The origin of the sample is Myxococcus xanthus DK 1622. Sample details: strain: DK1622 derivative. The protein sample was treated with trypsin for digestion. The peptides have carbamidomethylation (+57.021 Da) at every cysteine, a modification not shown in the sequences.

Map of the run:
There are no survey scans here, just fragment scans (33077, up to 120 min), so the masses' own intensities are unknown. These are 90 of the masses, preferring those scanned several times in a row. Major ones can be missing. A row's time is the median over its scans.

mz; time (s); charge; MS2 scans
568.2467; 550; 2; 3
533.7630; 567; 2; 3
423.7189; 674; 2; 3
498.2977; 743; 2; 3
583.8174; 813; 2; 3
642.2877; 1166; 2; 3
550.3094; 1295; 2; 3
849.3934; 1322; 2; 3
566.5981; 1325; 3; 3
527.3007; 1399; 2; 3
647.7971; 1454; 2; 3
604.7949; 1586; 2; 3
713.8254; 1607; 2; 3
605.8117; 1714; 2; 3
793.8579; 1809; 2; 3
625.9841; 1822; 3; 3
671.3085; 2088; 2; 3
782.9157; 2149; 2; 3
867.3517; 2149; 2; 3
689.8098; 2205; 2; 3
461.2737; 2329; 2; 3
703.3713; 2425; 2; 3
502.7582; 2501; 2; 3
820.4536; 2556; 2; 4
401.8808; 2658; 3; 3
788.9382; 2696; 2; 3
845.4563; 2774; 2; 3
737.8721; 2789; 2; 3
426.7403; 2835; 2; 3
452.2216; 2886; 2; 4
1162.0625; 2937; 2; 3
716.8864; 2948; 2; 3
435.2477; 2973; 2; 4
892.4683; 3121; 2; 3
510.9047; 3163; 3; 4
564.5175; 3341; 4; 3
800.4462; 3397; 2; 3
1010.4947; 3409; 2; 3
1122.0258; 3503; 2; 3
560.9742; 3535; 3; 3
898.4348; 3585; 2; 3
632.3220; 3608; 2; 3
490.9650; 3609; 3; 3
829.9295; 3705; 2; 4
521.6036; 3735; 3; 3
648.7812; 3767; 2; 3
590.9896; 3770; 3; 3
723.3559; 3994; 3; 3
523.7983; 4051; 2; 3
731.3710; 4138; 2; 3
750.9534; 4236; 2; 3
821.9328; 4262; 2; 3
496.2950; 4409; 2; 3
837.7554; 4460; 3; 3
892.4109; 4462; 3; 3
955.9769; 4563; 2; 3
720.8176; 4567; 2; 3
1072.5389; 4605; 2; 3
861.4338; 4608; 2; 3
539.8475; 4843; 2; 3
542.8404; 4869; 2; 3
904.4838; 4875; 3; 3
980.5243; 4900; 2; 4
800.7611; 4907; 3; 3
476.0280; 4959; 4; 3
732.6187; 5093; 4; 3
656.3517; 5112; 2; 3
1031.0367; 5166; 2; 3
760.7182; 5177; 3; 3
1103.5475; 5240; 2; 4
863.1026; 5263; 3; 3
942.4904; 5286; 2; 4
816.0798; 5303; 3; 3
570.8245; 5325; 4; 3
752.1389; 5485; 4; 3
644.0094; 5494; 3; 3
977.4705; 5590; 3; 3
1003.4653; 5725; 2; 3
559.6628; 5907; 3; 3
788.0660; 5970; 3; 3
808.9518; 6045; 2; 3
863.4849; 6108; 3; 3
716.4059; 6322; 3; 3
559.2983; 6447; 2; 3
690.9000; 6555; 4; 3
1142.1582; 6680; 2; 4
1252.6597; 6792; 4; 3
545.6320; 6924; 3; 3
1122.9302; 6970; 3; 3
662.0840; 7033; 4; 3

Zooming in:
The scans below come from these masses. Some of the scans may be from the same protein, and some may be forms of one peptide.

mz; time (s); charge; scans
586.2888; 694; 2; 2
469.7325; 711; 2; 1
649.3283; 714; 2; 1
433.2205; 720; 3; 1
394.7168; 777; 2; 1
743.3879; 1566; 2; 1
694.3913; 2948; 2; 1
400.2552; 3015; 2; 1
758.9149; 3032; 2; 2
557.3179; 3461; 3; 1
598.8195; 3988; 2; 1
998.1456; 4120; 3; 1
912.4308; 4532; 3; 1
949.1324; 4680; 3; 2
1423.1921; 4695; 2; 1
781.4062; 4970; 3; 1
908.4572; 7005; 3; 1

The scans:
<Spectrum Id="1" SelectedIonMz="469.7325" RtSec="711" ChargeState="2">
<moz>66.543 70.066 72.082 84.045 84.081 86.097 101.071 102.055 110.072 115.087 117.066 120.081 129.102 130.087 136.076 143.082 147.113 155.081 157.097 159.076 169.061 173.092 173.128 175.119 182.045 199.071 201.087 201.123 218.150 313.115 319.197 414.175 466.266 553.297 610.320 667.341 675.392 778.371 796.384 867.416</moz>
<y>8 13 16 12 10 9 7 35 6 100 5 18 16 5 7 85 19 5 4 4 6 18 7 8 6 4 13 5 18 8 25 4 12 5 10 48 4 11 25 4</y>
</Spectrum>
What each peak is: 147.113 = y(1) +K, 218.150 = y(2) +A, 319.197 = y(3) +T, 466.266 = y(4) +F, 553.297 = y(5) +S, 610.320 = y(6) +G, 667.341 = y(7) +G, 796.384 = y(8) +E, 867.416 = y(9) +A, 143.082 = b(2) +AA, 129.102 = y(1)-18, 130.087 = y(1)-17, 201.123 = y(2)-17, 778.371 = y(8)-18, 115.087 = a(2), 155.081 = internal TA-18, 173.092 = internal TA, 201.087 = internal AE, 84.045 = imm(E-18), 84.081 = imm(K-17), 102.055 = imm(E), 120.081 = imm(F)
Possible sequences:
1) AAEGGSFTAK (99%)
Source protein: Efflux transporter, RND family, MFP subunit (MXAN_3904, Q1D5I9)

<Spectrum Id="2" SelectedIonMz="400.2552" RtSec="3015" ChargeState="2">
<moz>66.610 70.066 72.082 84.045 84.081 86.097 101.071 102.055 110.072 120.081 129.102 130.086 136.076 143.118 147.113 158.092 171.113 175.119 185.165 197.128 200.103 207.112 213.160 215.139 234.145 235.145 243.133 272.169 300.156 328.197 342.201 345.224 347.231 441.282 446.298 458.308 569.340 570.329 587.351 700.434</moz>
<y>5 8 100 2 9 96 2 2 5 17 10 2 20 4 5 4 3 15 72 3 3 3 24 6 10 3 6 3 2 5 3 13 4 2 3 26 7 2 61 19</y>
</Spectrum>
What each peak is: 175.119 = y(1) +R, 345.224 = y(3) +GL, 458.308 = y(4) +L, 587.351 = y(5) +E, 700.434 = y(6) +L, 213.160 = b(2) +VL, 342.201 = b(3) +E, 158.092 = y(1)-17, 328.197 = y(3)-17, 441.282 = y(4)-17, 569.340 = y(5)-18, 570.329 = y(5)-17, 185.165 = a(2), 143.118 = internal LG-28, 171.113 = internal LG, 215.139 = internal LE-28, 243.133 = internal LE, 300.156 = internal ELG, 72.082 = imm(V), 84.045 = imm(E-18), 86.097 = imm(L/I), 102.055 = imm(E)
Possible sequences:
1) VLELGLR (99%)
Source protein: Efflux transporter, RND family, MFP subunit (MXAN_3904, Q1D5I9)

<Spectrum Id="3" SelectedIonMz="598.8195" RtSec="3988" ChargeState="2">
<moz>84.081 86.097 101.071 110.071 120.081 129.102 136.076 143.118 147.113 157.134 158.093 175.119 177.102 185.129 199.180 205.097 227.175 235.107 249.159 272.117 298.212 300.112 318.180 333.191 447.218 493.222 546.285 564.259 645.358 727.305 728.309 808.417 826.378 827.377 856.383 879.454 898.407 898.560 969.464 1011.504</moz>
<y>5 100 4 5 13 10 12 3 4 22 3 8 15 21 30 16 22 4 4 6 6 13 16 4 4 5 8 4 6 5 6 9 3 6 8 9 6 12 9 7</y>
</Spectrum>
What each peak is: 147.113 = y(1) +K, 447.218 = y(4) +EGN, 546.285 = y(5) +V, 645.358 = y(6) +V, 808.417 = y(7) +Y, 205.097 = b(2) +GF, 318.180 = b(3) +L, 879.454 = b(8), 129.102 = y(1)-18, 177.102 = a(2), 157.134 = internal LA-28, 185.129 = internal LA, 235.107 = internal AY, 84.081 = imm(K-17), 86.097 = imm(L/I), 120.081 = imm(F), 136.076 = imm(Y)
Possible sequences:
1) GFLAYVVEGNK (99%)
Source protein: Efflux transporter, RND family, MFP subunit (MXAN_3904, Q1D5I9)

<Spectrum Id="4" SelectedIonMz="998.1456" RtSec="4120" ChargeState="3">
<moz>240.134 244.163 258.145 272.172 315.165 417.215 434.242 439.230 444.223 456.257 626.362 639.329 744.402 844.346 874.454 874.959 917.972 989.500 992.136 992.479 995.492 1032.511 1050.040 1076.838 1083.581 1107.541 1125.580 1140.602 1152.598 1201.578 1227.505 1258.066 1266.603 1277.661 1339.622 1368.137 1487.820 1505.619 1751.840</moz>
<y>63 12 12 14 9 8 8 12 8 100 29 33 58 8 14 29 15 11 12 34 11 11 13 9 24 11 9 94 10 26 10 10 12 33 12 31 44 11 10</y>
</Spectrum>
What each peak is: 456.257 = y(4), 626.362 = y(6) +GL, 1083.581 = y(11), 1140.602 = y(12) +G, 1277.661 = y(13) +H, 639.329 = y(13)^2, 1487.820 = y(15) +PL, 744.402 = y(15)^2, 874.454 = y(17)^2 +PY, 917.972 = y(18)^2 +S, 1050.040 = y(20)^2 +TY, 1107.541 = y(21)^2 +D, 1201.578 = y(23)^2 +GM, 1339.622 = y(25)^2 +FE, 1368.137 = y(26)^2 +G, 258.145 = b(2) +EK, 315.165 = b(3) +G, 1505.619 = b(13), 439.230 = y(4)-17, 240.134 = b(2)-18, 444.223 = b(4)-18, 1227.505 = b(11)-18, 992.136 = p-18^3, 992.479 = p-17^3, 874.959 = y(17)^2 iso1
Possible sequences:
1) EKGFEGMDTYSPYPLHGGSEALGLPPSR (90%)
Source protein: Iron ABC transporter (MXAN_6081, Q1CZF7)

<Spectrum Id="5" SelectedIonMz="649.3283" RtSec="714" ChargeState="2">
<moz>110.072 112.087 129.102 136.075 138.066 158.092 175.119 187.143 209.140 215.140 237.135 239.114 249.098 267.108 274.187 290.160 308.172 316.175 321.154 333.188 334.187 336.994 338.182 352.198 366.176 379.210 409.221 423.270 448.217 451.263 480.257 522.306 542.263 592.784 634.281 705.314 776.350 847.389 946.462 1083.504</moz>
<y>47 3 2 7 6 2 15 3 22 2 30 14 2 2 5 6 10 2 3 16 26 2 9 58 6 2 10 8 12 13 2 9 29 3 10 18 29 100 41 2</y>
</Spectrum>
What each peak is: 175.119 = y(1) +R, 333.188 = y(3) +AS, 448.217 = y(4) +D, 634.281 = y(6) +AD, 705.314 = y(7) +A, 776.350 = y(8) +A, 847.389 = y(9) +A, 946.462 = y(10) +V, 1083.504 = y(11) +H, 542.263 = y(11)^2, 592.784 = y(12)^2 +T, 215.140 = b(2) +IT, 352.198 = b(3) +H, 451.263 = b(4) +V, 522.306 = b(5) +A, 158.092 = y(1)-17, 334.187 = b(3)-18, 187.143 = a(2), 423.270 = a(4), 209.140 = internal HV-28, 237.135 = internal HV, 239.114 = internal TH, 308.172 = internal HVA, 338.182 = internal THV, 379.210 = internal HVAA, 409.221 = internal THVA, 110.072 = imm(H), 112.087 = imm(R-17)
Possible sequences:
1) ITHVAAAADDASR (99%)
Source protein: Efflux transporter, RND family, MFP subunit (MXAN_3904, Q1D5I9)

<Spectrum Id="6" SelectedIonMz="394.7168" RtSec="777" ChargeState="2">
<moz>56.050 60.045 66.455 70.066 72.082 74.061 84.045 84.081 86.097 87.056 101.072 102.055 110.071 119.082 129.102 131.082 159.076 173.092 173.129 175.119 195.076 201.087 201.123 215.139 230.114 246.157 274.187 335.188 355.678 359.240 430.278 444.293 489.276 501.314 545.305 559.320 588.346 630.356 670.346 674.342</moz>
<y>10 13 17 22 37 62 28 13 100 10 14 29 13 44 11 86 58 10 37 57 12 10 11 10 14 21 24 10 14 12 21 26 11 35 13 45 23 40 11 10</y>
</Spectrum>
What each peak is: 175.119 = y(1) +R, 246.157 = y(2) +A, 359.240 = y(3) +L, 430.278 = y(4) +A, 501.314 = y(5) +A, 630.356 = y(6) +E, 159.076 = b(2) +SA, 60.045 = a(1), 131.082 = a(2), 173.092 = internal AE-28, 201.087 = internal AE, 84.045 = imm(E-18), 86.097 = imm(L/I), 102.055 = imm(E)
Possible sequences:
1) SAEAALAR (99%)
Source protein: Efflux transporter, RND family, MFP subunit (MXAN_3904, Q1D5I9)

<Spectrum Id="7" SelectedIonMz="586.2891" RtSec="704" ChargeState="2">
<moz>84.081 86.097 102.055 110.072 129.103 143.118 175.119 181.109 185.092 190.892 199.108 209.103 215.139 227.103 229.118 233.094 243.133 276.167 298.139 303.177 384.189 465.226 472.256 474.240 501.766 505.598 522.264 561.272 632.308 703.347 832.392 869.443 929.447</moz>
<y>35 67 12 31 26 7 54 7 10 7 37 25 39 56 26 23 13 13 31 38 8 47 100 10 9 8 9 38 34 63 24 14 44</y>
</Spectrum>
What each peak is: 175.119 = y(1) +R, 303.177 = y(3) +GA, 474.240 = y(6) +GGG, 561.272 = y(7) +S, 632.308 = y(8) +A, 703.347 = y(9) +A, 832.392 = y(10) +E, 929.447 = y(11) +P, 465.226 = y(11)^2, 243.133 = b(2) +LE, 522.264 = b(5)-18, 215.139 = a(2), 199.108 = internal EP-28, 227.103 = internal EP, 298.139 = internal PEA, 86.097 = imm(L/I), 102.055 = imm(E)
Possible sequences:
1) LEPEAASGGGGAR (99%)
Source protein: Efflux transporter, RND family, MFP subunit (MXAN_3904, Q1D5I9)

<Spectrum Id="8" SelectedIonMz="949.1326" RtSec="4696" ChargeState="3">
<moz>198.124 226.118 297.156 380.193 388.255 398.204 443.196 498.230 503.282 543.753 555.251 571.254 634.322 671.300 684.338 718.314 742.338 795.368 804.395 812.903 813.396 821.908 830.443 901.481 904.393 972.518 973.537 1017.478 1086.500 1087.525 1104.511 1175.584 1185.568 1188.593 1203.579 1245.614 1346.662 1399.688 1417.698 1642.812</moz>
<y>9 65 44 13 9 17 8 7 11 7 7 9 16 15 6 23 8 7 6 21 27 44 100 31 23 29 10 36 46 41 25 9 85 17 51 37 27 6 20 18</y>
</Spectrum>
What each peak is: 388.255 = y(3) +QLK, 503.282 = y(4) +D, 634.322 = y(5) +M, 830.443 = y(7) +PV, 901.481 = y(8) +A, 972.518 = y(9) +A, 1188.593 = y(11) +TD, 1245.614 = y(12) +G, 1346.662 = y(13) +T, 1417.698 = y(14) +A, 1642.812 = y(16) +PQ, 821.908 = y(16)^2, 498.230 = b(5), 555.251 = b(6) +G, 718.314 = b(7) +Y, 904.393 = b(8) +W, 1017.478 = b(9) +L, 1104.511 = b(10) +S, 1203.579 = b(11) +V, 1399.688 = y(14)-18, 812.903 = y(16)-18^2, 813.396 = y(16)-17^2, 1086.500 = b(10)-18, 543.753 = b(10)-18^2, 1185.568 = b(11)-18, 1175.584 = a(11), 198.124 = internal PQ-28, 226.118 = internal PQ, 297.156 = internal PQA, 398.204 = internal PQAT, 443.196 = internal PVMD, 571.254 = internal PVMDQ, 684.338 = internal PVMDQL
Possible sequences:
1) TASTHGYWLSVPQATGTDAAPVMDQLK (99%)
Source protein: Iron ABC transporter (MXAN_6081, Q1CZF7)

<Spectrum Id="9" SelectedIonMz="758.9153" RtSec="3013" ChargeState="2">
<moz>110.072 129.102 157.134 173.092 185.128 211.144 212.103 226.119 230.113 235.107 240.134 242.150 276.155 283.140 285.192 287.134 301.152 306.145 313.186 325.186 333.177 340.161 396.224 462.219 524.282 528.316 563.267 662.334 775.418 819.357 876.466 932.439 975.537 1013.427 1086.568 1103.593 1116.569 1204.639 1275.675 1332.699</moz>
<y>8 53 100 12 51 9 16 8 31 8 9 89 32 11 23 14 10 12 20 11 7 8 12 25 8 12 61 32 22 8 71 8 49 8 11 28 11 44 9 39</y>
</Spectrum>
What each peak is: 276.155 = y(2) +KE, 462.219 = y(4) +GE, 563.267 = y(5) +T, 662.334 = y(6) +V, 775.418 = y(7) +L, 876.466 = y(8) +T, 975.537 = y(9) +V, 1103.593 = y(10) +Q, 1204.639 = y(11) +T, 1275.675 = y(12) +A, 1332.699 = y(13) +G, 185.128 = b(2) +AL, 242.150 = b(3) +G, 313.186 = b(4) +A, 1086.568 = y(10)-17, 396.224 = b(5)-18, 524.282 = b(6)-18, 157.134 = a(2), 285.192 = a(4), 173.092 = internal AT, 212.103 = internal TQ-18, 230.113 = internal TQ, 283.140 = internal ATQ-18, 301.152 = internal ATQ
Possible sequences:
1) ALGATQVTLVTGEKE (99%)
Source protein: Iron ABC transporter (MXAN_6081, Q1CZF7)

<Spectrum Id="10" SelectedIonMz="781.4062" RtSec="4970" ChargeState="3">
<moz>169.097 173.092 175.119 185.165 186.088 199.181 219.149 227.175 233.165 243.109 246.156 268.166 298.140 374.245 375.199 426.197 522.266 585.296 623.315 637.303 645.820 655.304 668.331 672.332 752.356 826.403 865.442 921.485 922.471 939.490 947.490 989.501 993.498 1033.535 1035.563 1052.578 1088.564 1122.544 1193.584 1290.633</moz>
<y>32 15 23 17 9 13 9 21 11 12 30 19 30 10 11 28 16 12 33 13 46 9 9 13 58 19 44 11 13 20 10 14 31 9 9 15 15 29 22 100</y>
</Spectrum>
What each peak is: 175.119 = y(1) +R, 246.156 = y(2) +A, 375.199 = y(3) +E, 522.266 = y(4) +F, 623.315 = y(5) +T, 752.356 = y(6) +E, 865.442 = y(7) +L, 993.498 = y(8) +Q, 1122.544 = y(9) +E, 1193.584 = y(10) +A, 1290.633 = y(11) +P, 645.820 = y(11)^2, 173.092 = b(2) +TA, 585.296 = b(6), 672.332 = b(7) +S, 826.403 = b(9) +PG, 939.490 = b(10) +L, 1052.578 = b(11) +L, 637.303 = y(11)-17^2, 655.304 = b(7)-17, 921.485 = b(10)-18, 922.471 = b(10)-17, 169.097 = internal PA, 199.181 = internal LL-28, 227.175 = internal LL, 243.109 = internal NQ, 268.166 = internal PGL, 298.140 = internal PAE, 426.197 = internal PAEQ
Possible sequences:
1) TAVNQASPGLLPAEQLETFEAR (99%)
Source protein: Efflux transporter, RND family, MFP subunit (MXAN_3904, Q1D5I9)

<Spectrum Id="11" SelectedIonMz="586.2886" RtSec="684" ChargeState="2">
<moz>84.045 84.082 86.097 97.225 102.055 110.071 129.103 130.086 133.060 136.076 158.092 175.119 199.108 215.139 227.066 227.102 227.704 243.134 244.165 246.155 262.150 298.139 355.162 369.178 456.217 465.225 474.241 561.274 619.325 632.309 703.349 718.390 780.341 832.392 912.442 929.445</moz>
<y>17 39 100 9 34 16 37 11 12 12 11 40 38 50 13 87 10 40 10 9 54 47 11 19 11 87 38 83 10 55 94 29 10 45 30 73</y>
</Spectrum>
The same precursor as scan 7 and at about the same time. Recurring here: scan 7's y(1), y(6), y(7), y(8), y(9), y(10), y(11) and y(11)^2.
What each peak is: 175.119 = y(1) +R, 246.155 = y(2) +A, 474.241 = y(6), 561.274 = y(7) +S, 632.309 = y(8) +A, 703.349 = y(9) +A, 832.392 = y(10) +E, 929.445 = y(11) +P, 465.225 = y(11)^2, 243.134 = b(2) +LE, 158.092 = y(1)-17, 456.217 = y(11)-18^2, 215.139 = a(2), 199.108 = internal EP-28, 227.102 = internal EP, 298.139 = internal PEA, 369.178 = internal PEAA, 84.045 = imm(E-18), 86.097 = imm(L/I), 102.055 = imm(E)
Possible sequences:
1) LEPEAASGGGGAR (99%)
Source protein: Efflux transporter, RND family, MFP subunit (MXAN_3904, Q1D5I9)

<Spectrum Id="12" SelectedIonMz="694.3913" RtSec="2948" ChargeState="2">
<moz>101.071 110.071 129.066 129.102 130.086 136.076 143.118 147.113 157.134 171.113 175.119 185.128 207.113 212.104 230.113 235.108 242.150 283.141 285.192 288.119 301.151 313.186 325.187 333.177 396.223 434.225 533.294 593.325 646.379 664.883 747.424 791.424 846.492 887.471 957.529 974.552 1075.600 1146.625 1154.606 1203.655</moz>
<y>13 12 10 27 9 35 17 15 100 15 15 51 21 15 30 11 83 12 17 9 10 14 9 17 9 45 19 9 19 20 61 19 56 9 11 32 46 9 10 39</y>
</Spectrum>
Against scan 9, this peptide measures about 129.05 Da lighter. Shared peaks include scan 9's b(2), b(3) and b(4). Moved by the same mass: that scan's y(2) to 147.113 (y(1) here), y(4) to 333.177 (y(3) here), y(5) to 434.225 (y(4) here), y(6) to 533.294 (y(5) here), y(7) to 646.379 (y(6) here).
What each peak is: 147.113 = y(1) +K, 333.177 = y(3) +GE, 434.225 = y(4) +T, 533.294 = y(5) +V, 646.379 = y(6) +L, 747.424 = y(7) +T, 846.492 = y(8) +V, 974.552 = y(9) +Q, 1075.600 = y(10) +T, 1203.655 = y(12) +GA, 185.128 = b(2) +AL, 242.150 = b(3) +G, 313.186 = b(4) +A, 129.102 = y(1)-18, 130.086 = y(1)-17, 957.529 = y(9)-17, 593.325 = y(12)-18^2, 396.223 = b(5)-18, 157.134 = a(2), 285.192 = a(4), 129.066 = internal GA, 143.118 = internal LG-28, 171.113 = internal LG, 212.104 = internal TQ-18, 230.113 = internal TQ, 283.141 = internal ATQ-18, 288.119 = internal TGE, 301.151 = internal ATQ, 101.071 = imm(Q)
Possible sequences:
1) ALGATQVTLVTGEK (99%)
Source protein: Iron ABC transporter (MXAN_6081, Q1CZF7)

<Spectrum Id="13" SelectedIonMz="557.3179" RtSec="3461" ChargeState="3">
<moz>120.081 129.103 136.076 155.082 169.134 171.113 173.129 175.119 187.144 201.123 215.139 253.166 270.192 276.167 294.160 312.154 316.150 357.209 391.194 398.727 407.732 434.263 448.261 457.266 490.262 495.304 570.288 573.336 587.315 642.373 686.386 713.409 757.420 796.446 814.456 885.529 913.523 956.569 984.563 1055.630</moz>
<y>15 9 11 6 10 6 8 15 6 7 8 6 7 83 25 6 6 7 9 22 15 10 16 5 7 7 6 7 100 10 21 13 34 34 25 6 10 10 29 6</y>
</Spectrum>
What each peak is: 175.119 = y(1) +R, 276.167 = y(2) +T, 391.194 = y(3) +D, 490.262 = y(4) +V, 587.315 = y(5) +P, 294.160 = y(5)^2, 686.386 = y(6) +V, 757.420 = y(7) +A, 270.192 = b(2) +LR, 495.304 = b(5) +PGA, 642.373 = b(6) +F, 713.409 = b(7) +A, 357.209 = b(7)^2, 814.456 = b(8) +T, 407.732 = b(8)^2, 913.523 = b(9) +V, 457.266 = b(9)^2, 984.563 = b(10) +A, 570.288 = y(5)-17, 253.166 = b(2)-17, 796.446 = b(8)-18, 398.727 = b(8)-18^2, 448.261 = b(9)-18^2, 885.529 = a(9), 956.569 = a(10), 155.082 = internal PG, 171.113 = internal VA, 173.129 = internal TV-28, 201.123 = internal TV, 312.154 = internal PVD, 316.150 = internal VDT, 120.081 = imm(F)
Possible sequences:
1) LRPGAFATVAVPVDTR (99%)
Source protein: Efflux transporter, RND family, MFP subunit (MXAN_3904, Q1D5I9)

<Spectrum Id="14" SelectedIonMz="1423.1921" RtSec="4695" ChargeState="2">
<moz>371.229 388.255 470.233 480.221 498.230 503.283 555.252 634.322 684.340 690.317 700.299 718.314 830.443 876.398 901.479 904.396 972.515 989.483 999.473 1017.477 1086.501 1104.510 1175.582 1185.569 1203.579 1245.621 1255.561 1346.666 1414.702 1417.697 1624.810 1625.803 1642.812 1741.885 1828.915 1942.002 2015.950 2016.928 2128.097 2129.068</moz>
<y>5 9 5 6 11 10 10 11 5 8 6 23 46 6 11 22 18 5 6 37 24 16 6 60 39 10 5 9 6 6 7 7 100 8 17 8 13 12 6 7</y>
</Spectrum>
The same neutral mass as scan 8, in a different charge state and at about the same time. Shared peaks include that scan's y(5), y(7), y(8), y(9), y(12), y(13), y(14) and y(16).
What each peak is: 388.255 = y(3) +QLK, 503.283 = y(4) +D, 634.322 = y(5) +M, 830.443 = y(7) +PV, 901.479 = y(8) +A, 972.515 = y(9) +A, 1245.621 = y(12) +GTD, 1346.666 = y(13) +T, 1417.697 = y(14) +A, 1642.812 = y(16) +PQ, 1741.885 = y(17) +V, 1828.915 = y(18) +S, 1942.002 = y(19) +L, 498.230 = b(5), 555.252 = b(6) +G, 718.314 = b(7) +Y, 904.396 = b(8) +W, 1017.477 = b(9) +L, 1104.510 = b(10) +S, 1203.579 = b(11) +V, 2015.950 = b(20), 371.229 = y(3)-17, 1624.810 = y(16)-18, 480.221 = b(5)-18, 700.299 = b(7)-18, 999.473 = b(9)-18, 1086.501 = b(10)-18, 1185.569 = b(11)-18, 470.233 = a(5), 690.317 = a(7), 876.398 = a(8), 989.483 = a(9), 1175.582 = a(11), 684.340 = internal PVMDQL, 1625.803 = y(16)-18 iso1
Possible sequences:
1) TASTHGYWLSVPQATGTDAAPVMDQLK (99%)
Source protein: Iron ABC transporter (MXAN_6081, Q1CZF7)

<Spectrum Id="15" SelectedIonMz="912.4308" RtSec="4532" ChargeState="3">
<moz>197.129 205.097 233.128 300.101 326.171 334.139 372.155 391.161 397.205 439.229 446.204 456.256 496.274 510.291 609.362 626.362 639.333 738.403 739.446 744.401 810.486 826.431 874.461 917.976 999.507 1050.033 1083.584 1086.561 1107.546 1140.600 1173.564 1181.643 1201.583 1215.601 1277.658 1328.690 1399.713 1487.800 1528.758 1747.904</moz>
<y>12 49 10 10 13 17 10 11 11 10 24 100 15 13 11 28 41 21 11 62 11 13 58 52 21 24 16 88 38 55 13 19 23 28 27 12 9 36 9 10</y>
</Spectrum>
Against scan 4, this peptide measures about 257.14 Da lighter. Recurring here: that scan's y(13)^2, y(15), y(15)^2, y(17)^2, y(18)^2, y(20)^2, y(21)^2 and y(23)^2.
What each peak is: 456.256 = y(4), 626.362 = y(6) +GL, 739.446 = y(7) +L, 810.486 = y(8) +A, 1083.584 = y(11) +GSE, 1140.600 = y(12) +G, 1277.658 = y(13) +H, 639.333 = y(13)^2, 1487.800 = y(15) +PL, 744.401 = y(15)^2, 1747.904 = y(17) +PY, 874.461 = y(17)^2, 917.976 = y(18)^2 +S, 999.507 = y(19)^2 +Y, 1050.033 = y(20)^2 +T, 1107.546 = y(21)^2 +D, 1201.583 = y(23)^2 +GM, 205.097 = b(2) +GF, 334.139 = b(3) +E, 391.161 = b(4) +G, 439.229 = y(4)-17
Possible sequences:
1) GFEGMDTYSPYPLHGGSEALGLPPSR (99%)
Source protein: Iron ABC transporter (MXAN_6081, Q1CZF7)

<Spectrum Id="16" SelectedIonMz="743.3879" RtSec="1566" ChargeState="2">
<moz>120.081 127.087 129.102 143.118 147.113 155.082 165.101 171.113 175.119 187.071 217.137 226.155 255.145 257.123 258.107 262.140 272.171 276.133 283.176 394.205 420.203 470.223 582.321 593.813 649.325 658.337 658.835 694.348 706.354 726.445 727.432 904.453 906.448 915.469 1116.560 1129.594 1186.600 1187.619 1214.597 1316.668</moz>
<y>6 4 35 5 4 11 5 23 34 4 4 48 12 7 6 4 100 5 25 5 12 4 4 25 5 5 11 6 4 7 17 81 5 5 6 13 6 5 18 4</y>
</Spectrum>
What each peak is: 175.119 = y(1) +R, 272.171 = y(2) +P, 706.354 = y(6), 904.453 = y(8) +PT, 1129.594 = y(10) +PK, 1186.600 = y(11) +G, 593.813 = y(11)^2, 658.337 = y(12)^2 +E, 171.113 = b(2) +VA, 582.321 = b(6), 1214.597 = b(12), 255.145 = y(2)-17, 649.325 = y(12)-18^2, 143.118 = a(2), 127.087 = internal GP-28, 155.082 = internal GP, 187.071 = internal EG, 226.155 = internal PK, 258.107 = internal AEG, 283.176 = internal GPK, 120.081 = imm(F)
Possible sequences:
1) VAEGPKPTFTGEPR (99%)
Source protein: Efflux transporter, RND family, MFP subunit (MXAN_3904, Q1D5I9)

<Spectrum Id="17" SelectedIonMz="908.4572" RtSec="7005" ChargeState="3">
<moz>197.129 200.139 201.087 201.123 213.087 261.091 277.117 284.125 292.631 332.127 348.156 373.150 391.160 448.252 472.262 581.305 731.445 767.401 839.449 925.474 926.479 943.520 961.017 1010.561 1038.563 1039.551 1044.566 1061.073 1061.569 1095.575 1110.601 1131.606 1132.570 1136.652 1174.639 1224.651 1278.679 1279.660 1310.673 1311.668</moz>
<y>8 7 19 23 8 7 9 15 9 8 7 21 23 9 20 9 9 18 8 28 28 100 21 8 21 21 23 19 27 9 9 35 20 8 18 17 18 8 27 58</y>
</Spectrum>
What each peak is: 448.252 = y(4), 731.445 = y(7) +ALV, 943.520 = y(9) +PD, 472.262 = y(9)^2, 1044.566 = y(10) +T, 1131.606 = y(11) +S, 1278.679 = y(12) +F, 261.091 = b(2) +ME, 332.127 = b(3) +A, 926.479 = y(9)-17, 284.125 = internal PDA, 348.156 = internal AEF
Possible sequences:
1) MEATVLDSWVLAEFSTPDALVTATR (90%)
Source protein: Iron ABC transporter (MXAN_6081, Q1CZF7)

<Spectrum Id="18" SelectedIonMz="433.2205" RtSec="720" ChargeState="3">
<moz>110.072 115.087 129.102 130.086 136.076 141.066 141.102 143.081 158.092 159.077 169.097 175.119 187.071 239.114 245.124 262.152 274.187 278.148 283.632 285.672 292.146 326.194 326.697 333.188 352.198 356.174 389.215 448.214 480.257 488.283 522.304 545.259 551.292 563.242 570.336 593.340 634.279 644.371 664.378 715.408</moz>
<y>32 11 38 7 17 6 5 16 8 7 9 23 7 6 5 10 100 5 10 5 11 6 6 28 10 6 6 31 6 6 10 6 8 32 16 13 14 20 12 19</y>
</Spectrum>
The same neutral mass as scan 5, at another charge and at about the same time. Shared peaks include that scan's b(3), b(5), y(1), y(3), y(4) and y(6).
What each peak is: 175.119 = y(1) +R, 262.152 = y(2) +S, 333.188 = y(3) +A, 448.214 = y(4) +D, 563.242 = y(5) +D, 634.279 = y(6) +A, 352.198 = b(3) +ITH, 522.304 = b(5) +VA, 593.340 = b(6) +A, 664.378 = b(7) +A, 158.092 = y(1)-17, 245.124 = y(2)-17, 110.072 = imm(H)
Possible sequences:
1) ITHVAAAADDASR (99%)
Source protein: Efflux transporter, RND family, MFP subunit (MXAN_3904, Q1D5I9)

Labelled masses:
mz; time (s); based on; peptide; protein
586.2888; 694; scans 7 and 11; LEPEAASGGGGAR; Efflux transporter, RND family, MFP subunit (Q1D5I9)
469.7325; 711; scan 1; AAEGGSFTAK; Efflux transporter, RND family, MFP subunit (Q1D5I9)
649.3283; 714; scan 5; ITHVAAAADDASR; Efflux transporter, RND family, MFP subunit (Q1D5I9)
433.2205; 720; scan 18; ITHVAAAADDASR; Efflux transporter, RND family, MFP subunit (Q1D5I9)
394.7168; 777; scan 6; SAEAALAR; Efflux transporter, RND family, MFP subunit (Q1D5I9)
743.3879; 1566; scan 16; VAEGPKPTFTGEPR; Efflux transporter, RND family, MFP subunit (Q1D5I9)
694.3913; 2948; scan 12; ALGATQVTLVTGEK; Iron ABC transporter (Q1CZF7)
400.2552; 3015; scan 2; VLELGLR; Efflux transporter, RND family, MFP subunit (Q1D5I9)
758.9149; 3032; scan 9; ALGATQVTLVTGEKE; Iron ABC transporter (Q1CZF7)
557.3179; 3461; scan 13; LRPGAFATVAVPVDTR; Efflux transporter, RND family, MFP subunit (Q1D5I9)
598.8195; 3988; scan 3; GFLAYVVEGNK; Efflux transporter, RND family, MFP subunit (Q1D5I9)
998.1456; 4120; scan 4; EKGFEGMDTYSPYPLHGGSEALGLPPSR; Iron ABC transporter (Q1CZF7)
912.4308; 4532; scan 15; GFEGMDTYSPYPLHGGSEALGLPPSR; Iron ABC transporter (Q1CZF7)
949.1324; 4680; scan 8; TASTHGYWLSVPQATGTDAAPVMDQLK; Iron ABC transporter (Q1CZF7)
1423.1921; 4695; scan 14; TASTHGYWLSVPQATGTDAAPVMDQLK; Iron ABC transporter (Q1CZF7)
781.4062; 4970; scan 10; TAVNQASPGLLPAEQLETFEAR; Efflux transporter, RND family, MFP subunit (Q1D5I9)
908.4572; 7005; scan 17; MEATVLDSWVLAEFSTPDALVTATR; Iron ABC transporter (Q1CZF7)

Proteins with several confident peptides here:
- Scans 1, 2, 3, 5, 6, 7, 10, 11, 13, 16 and 18: 9 peptides of Efflux transporter, RND family, MFP subunit (MXAN_3904, Q1D5I9). These scans cover residues 112-119, 135-156, 243-265, 281-296, 313-323, 328-334 and 368-394 of its 395 residues.
- Scans 4, 8, 9, 12, 14, 15 and 17: 6 peptides of Iron ABC transporter (MXAN_6081, Q1CZF7). These scans cover residues 1-25, 29-56 and 140-181 of its 181 residues.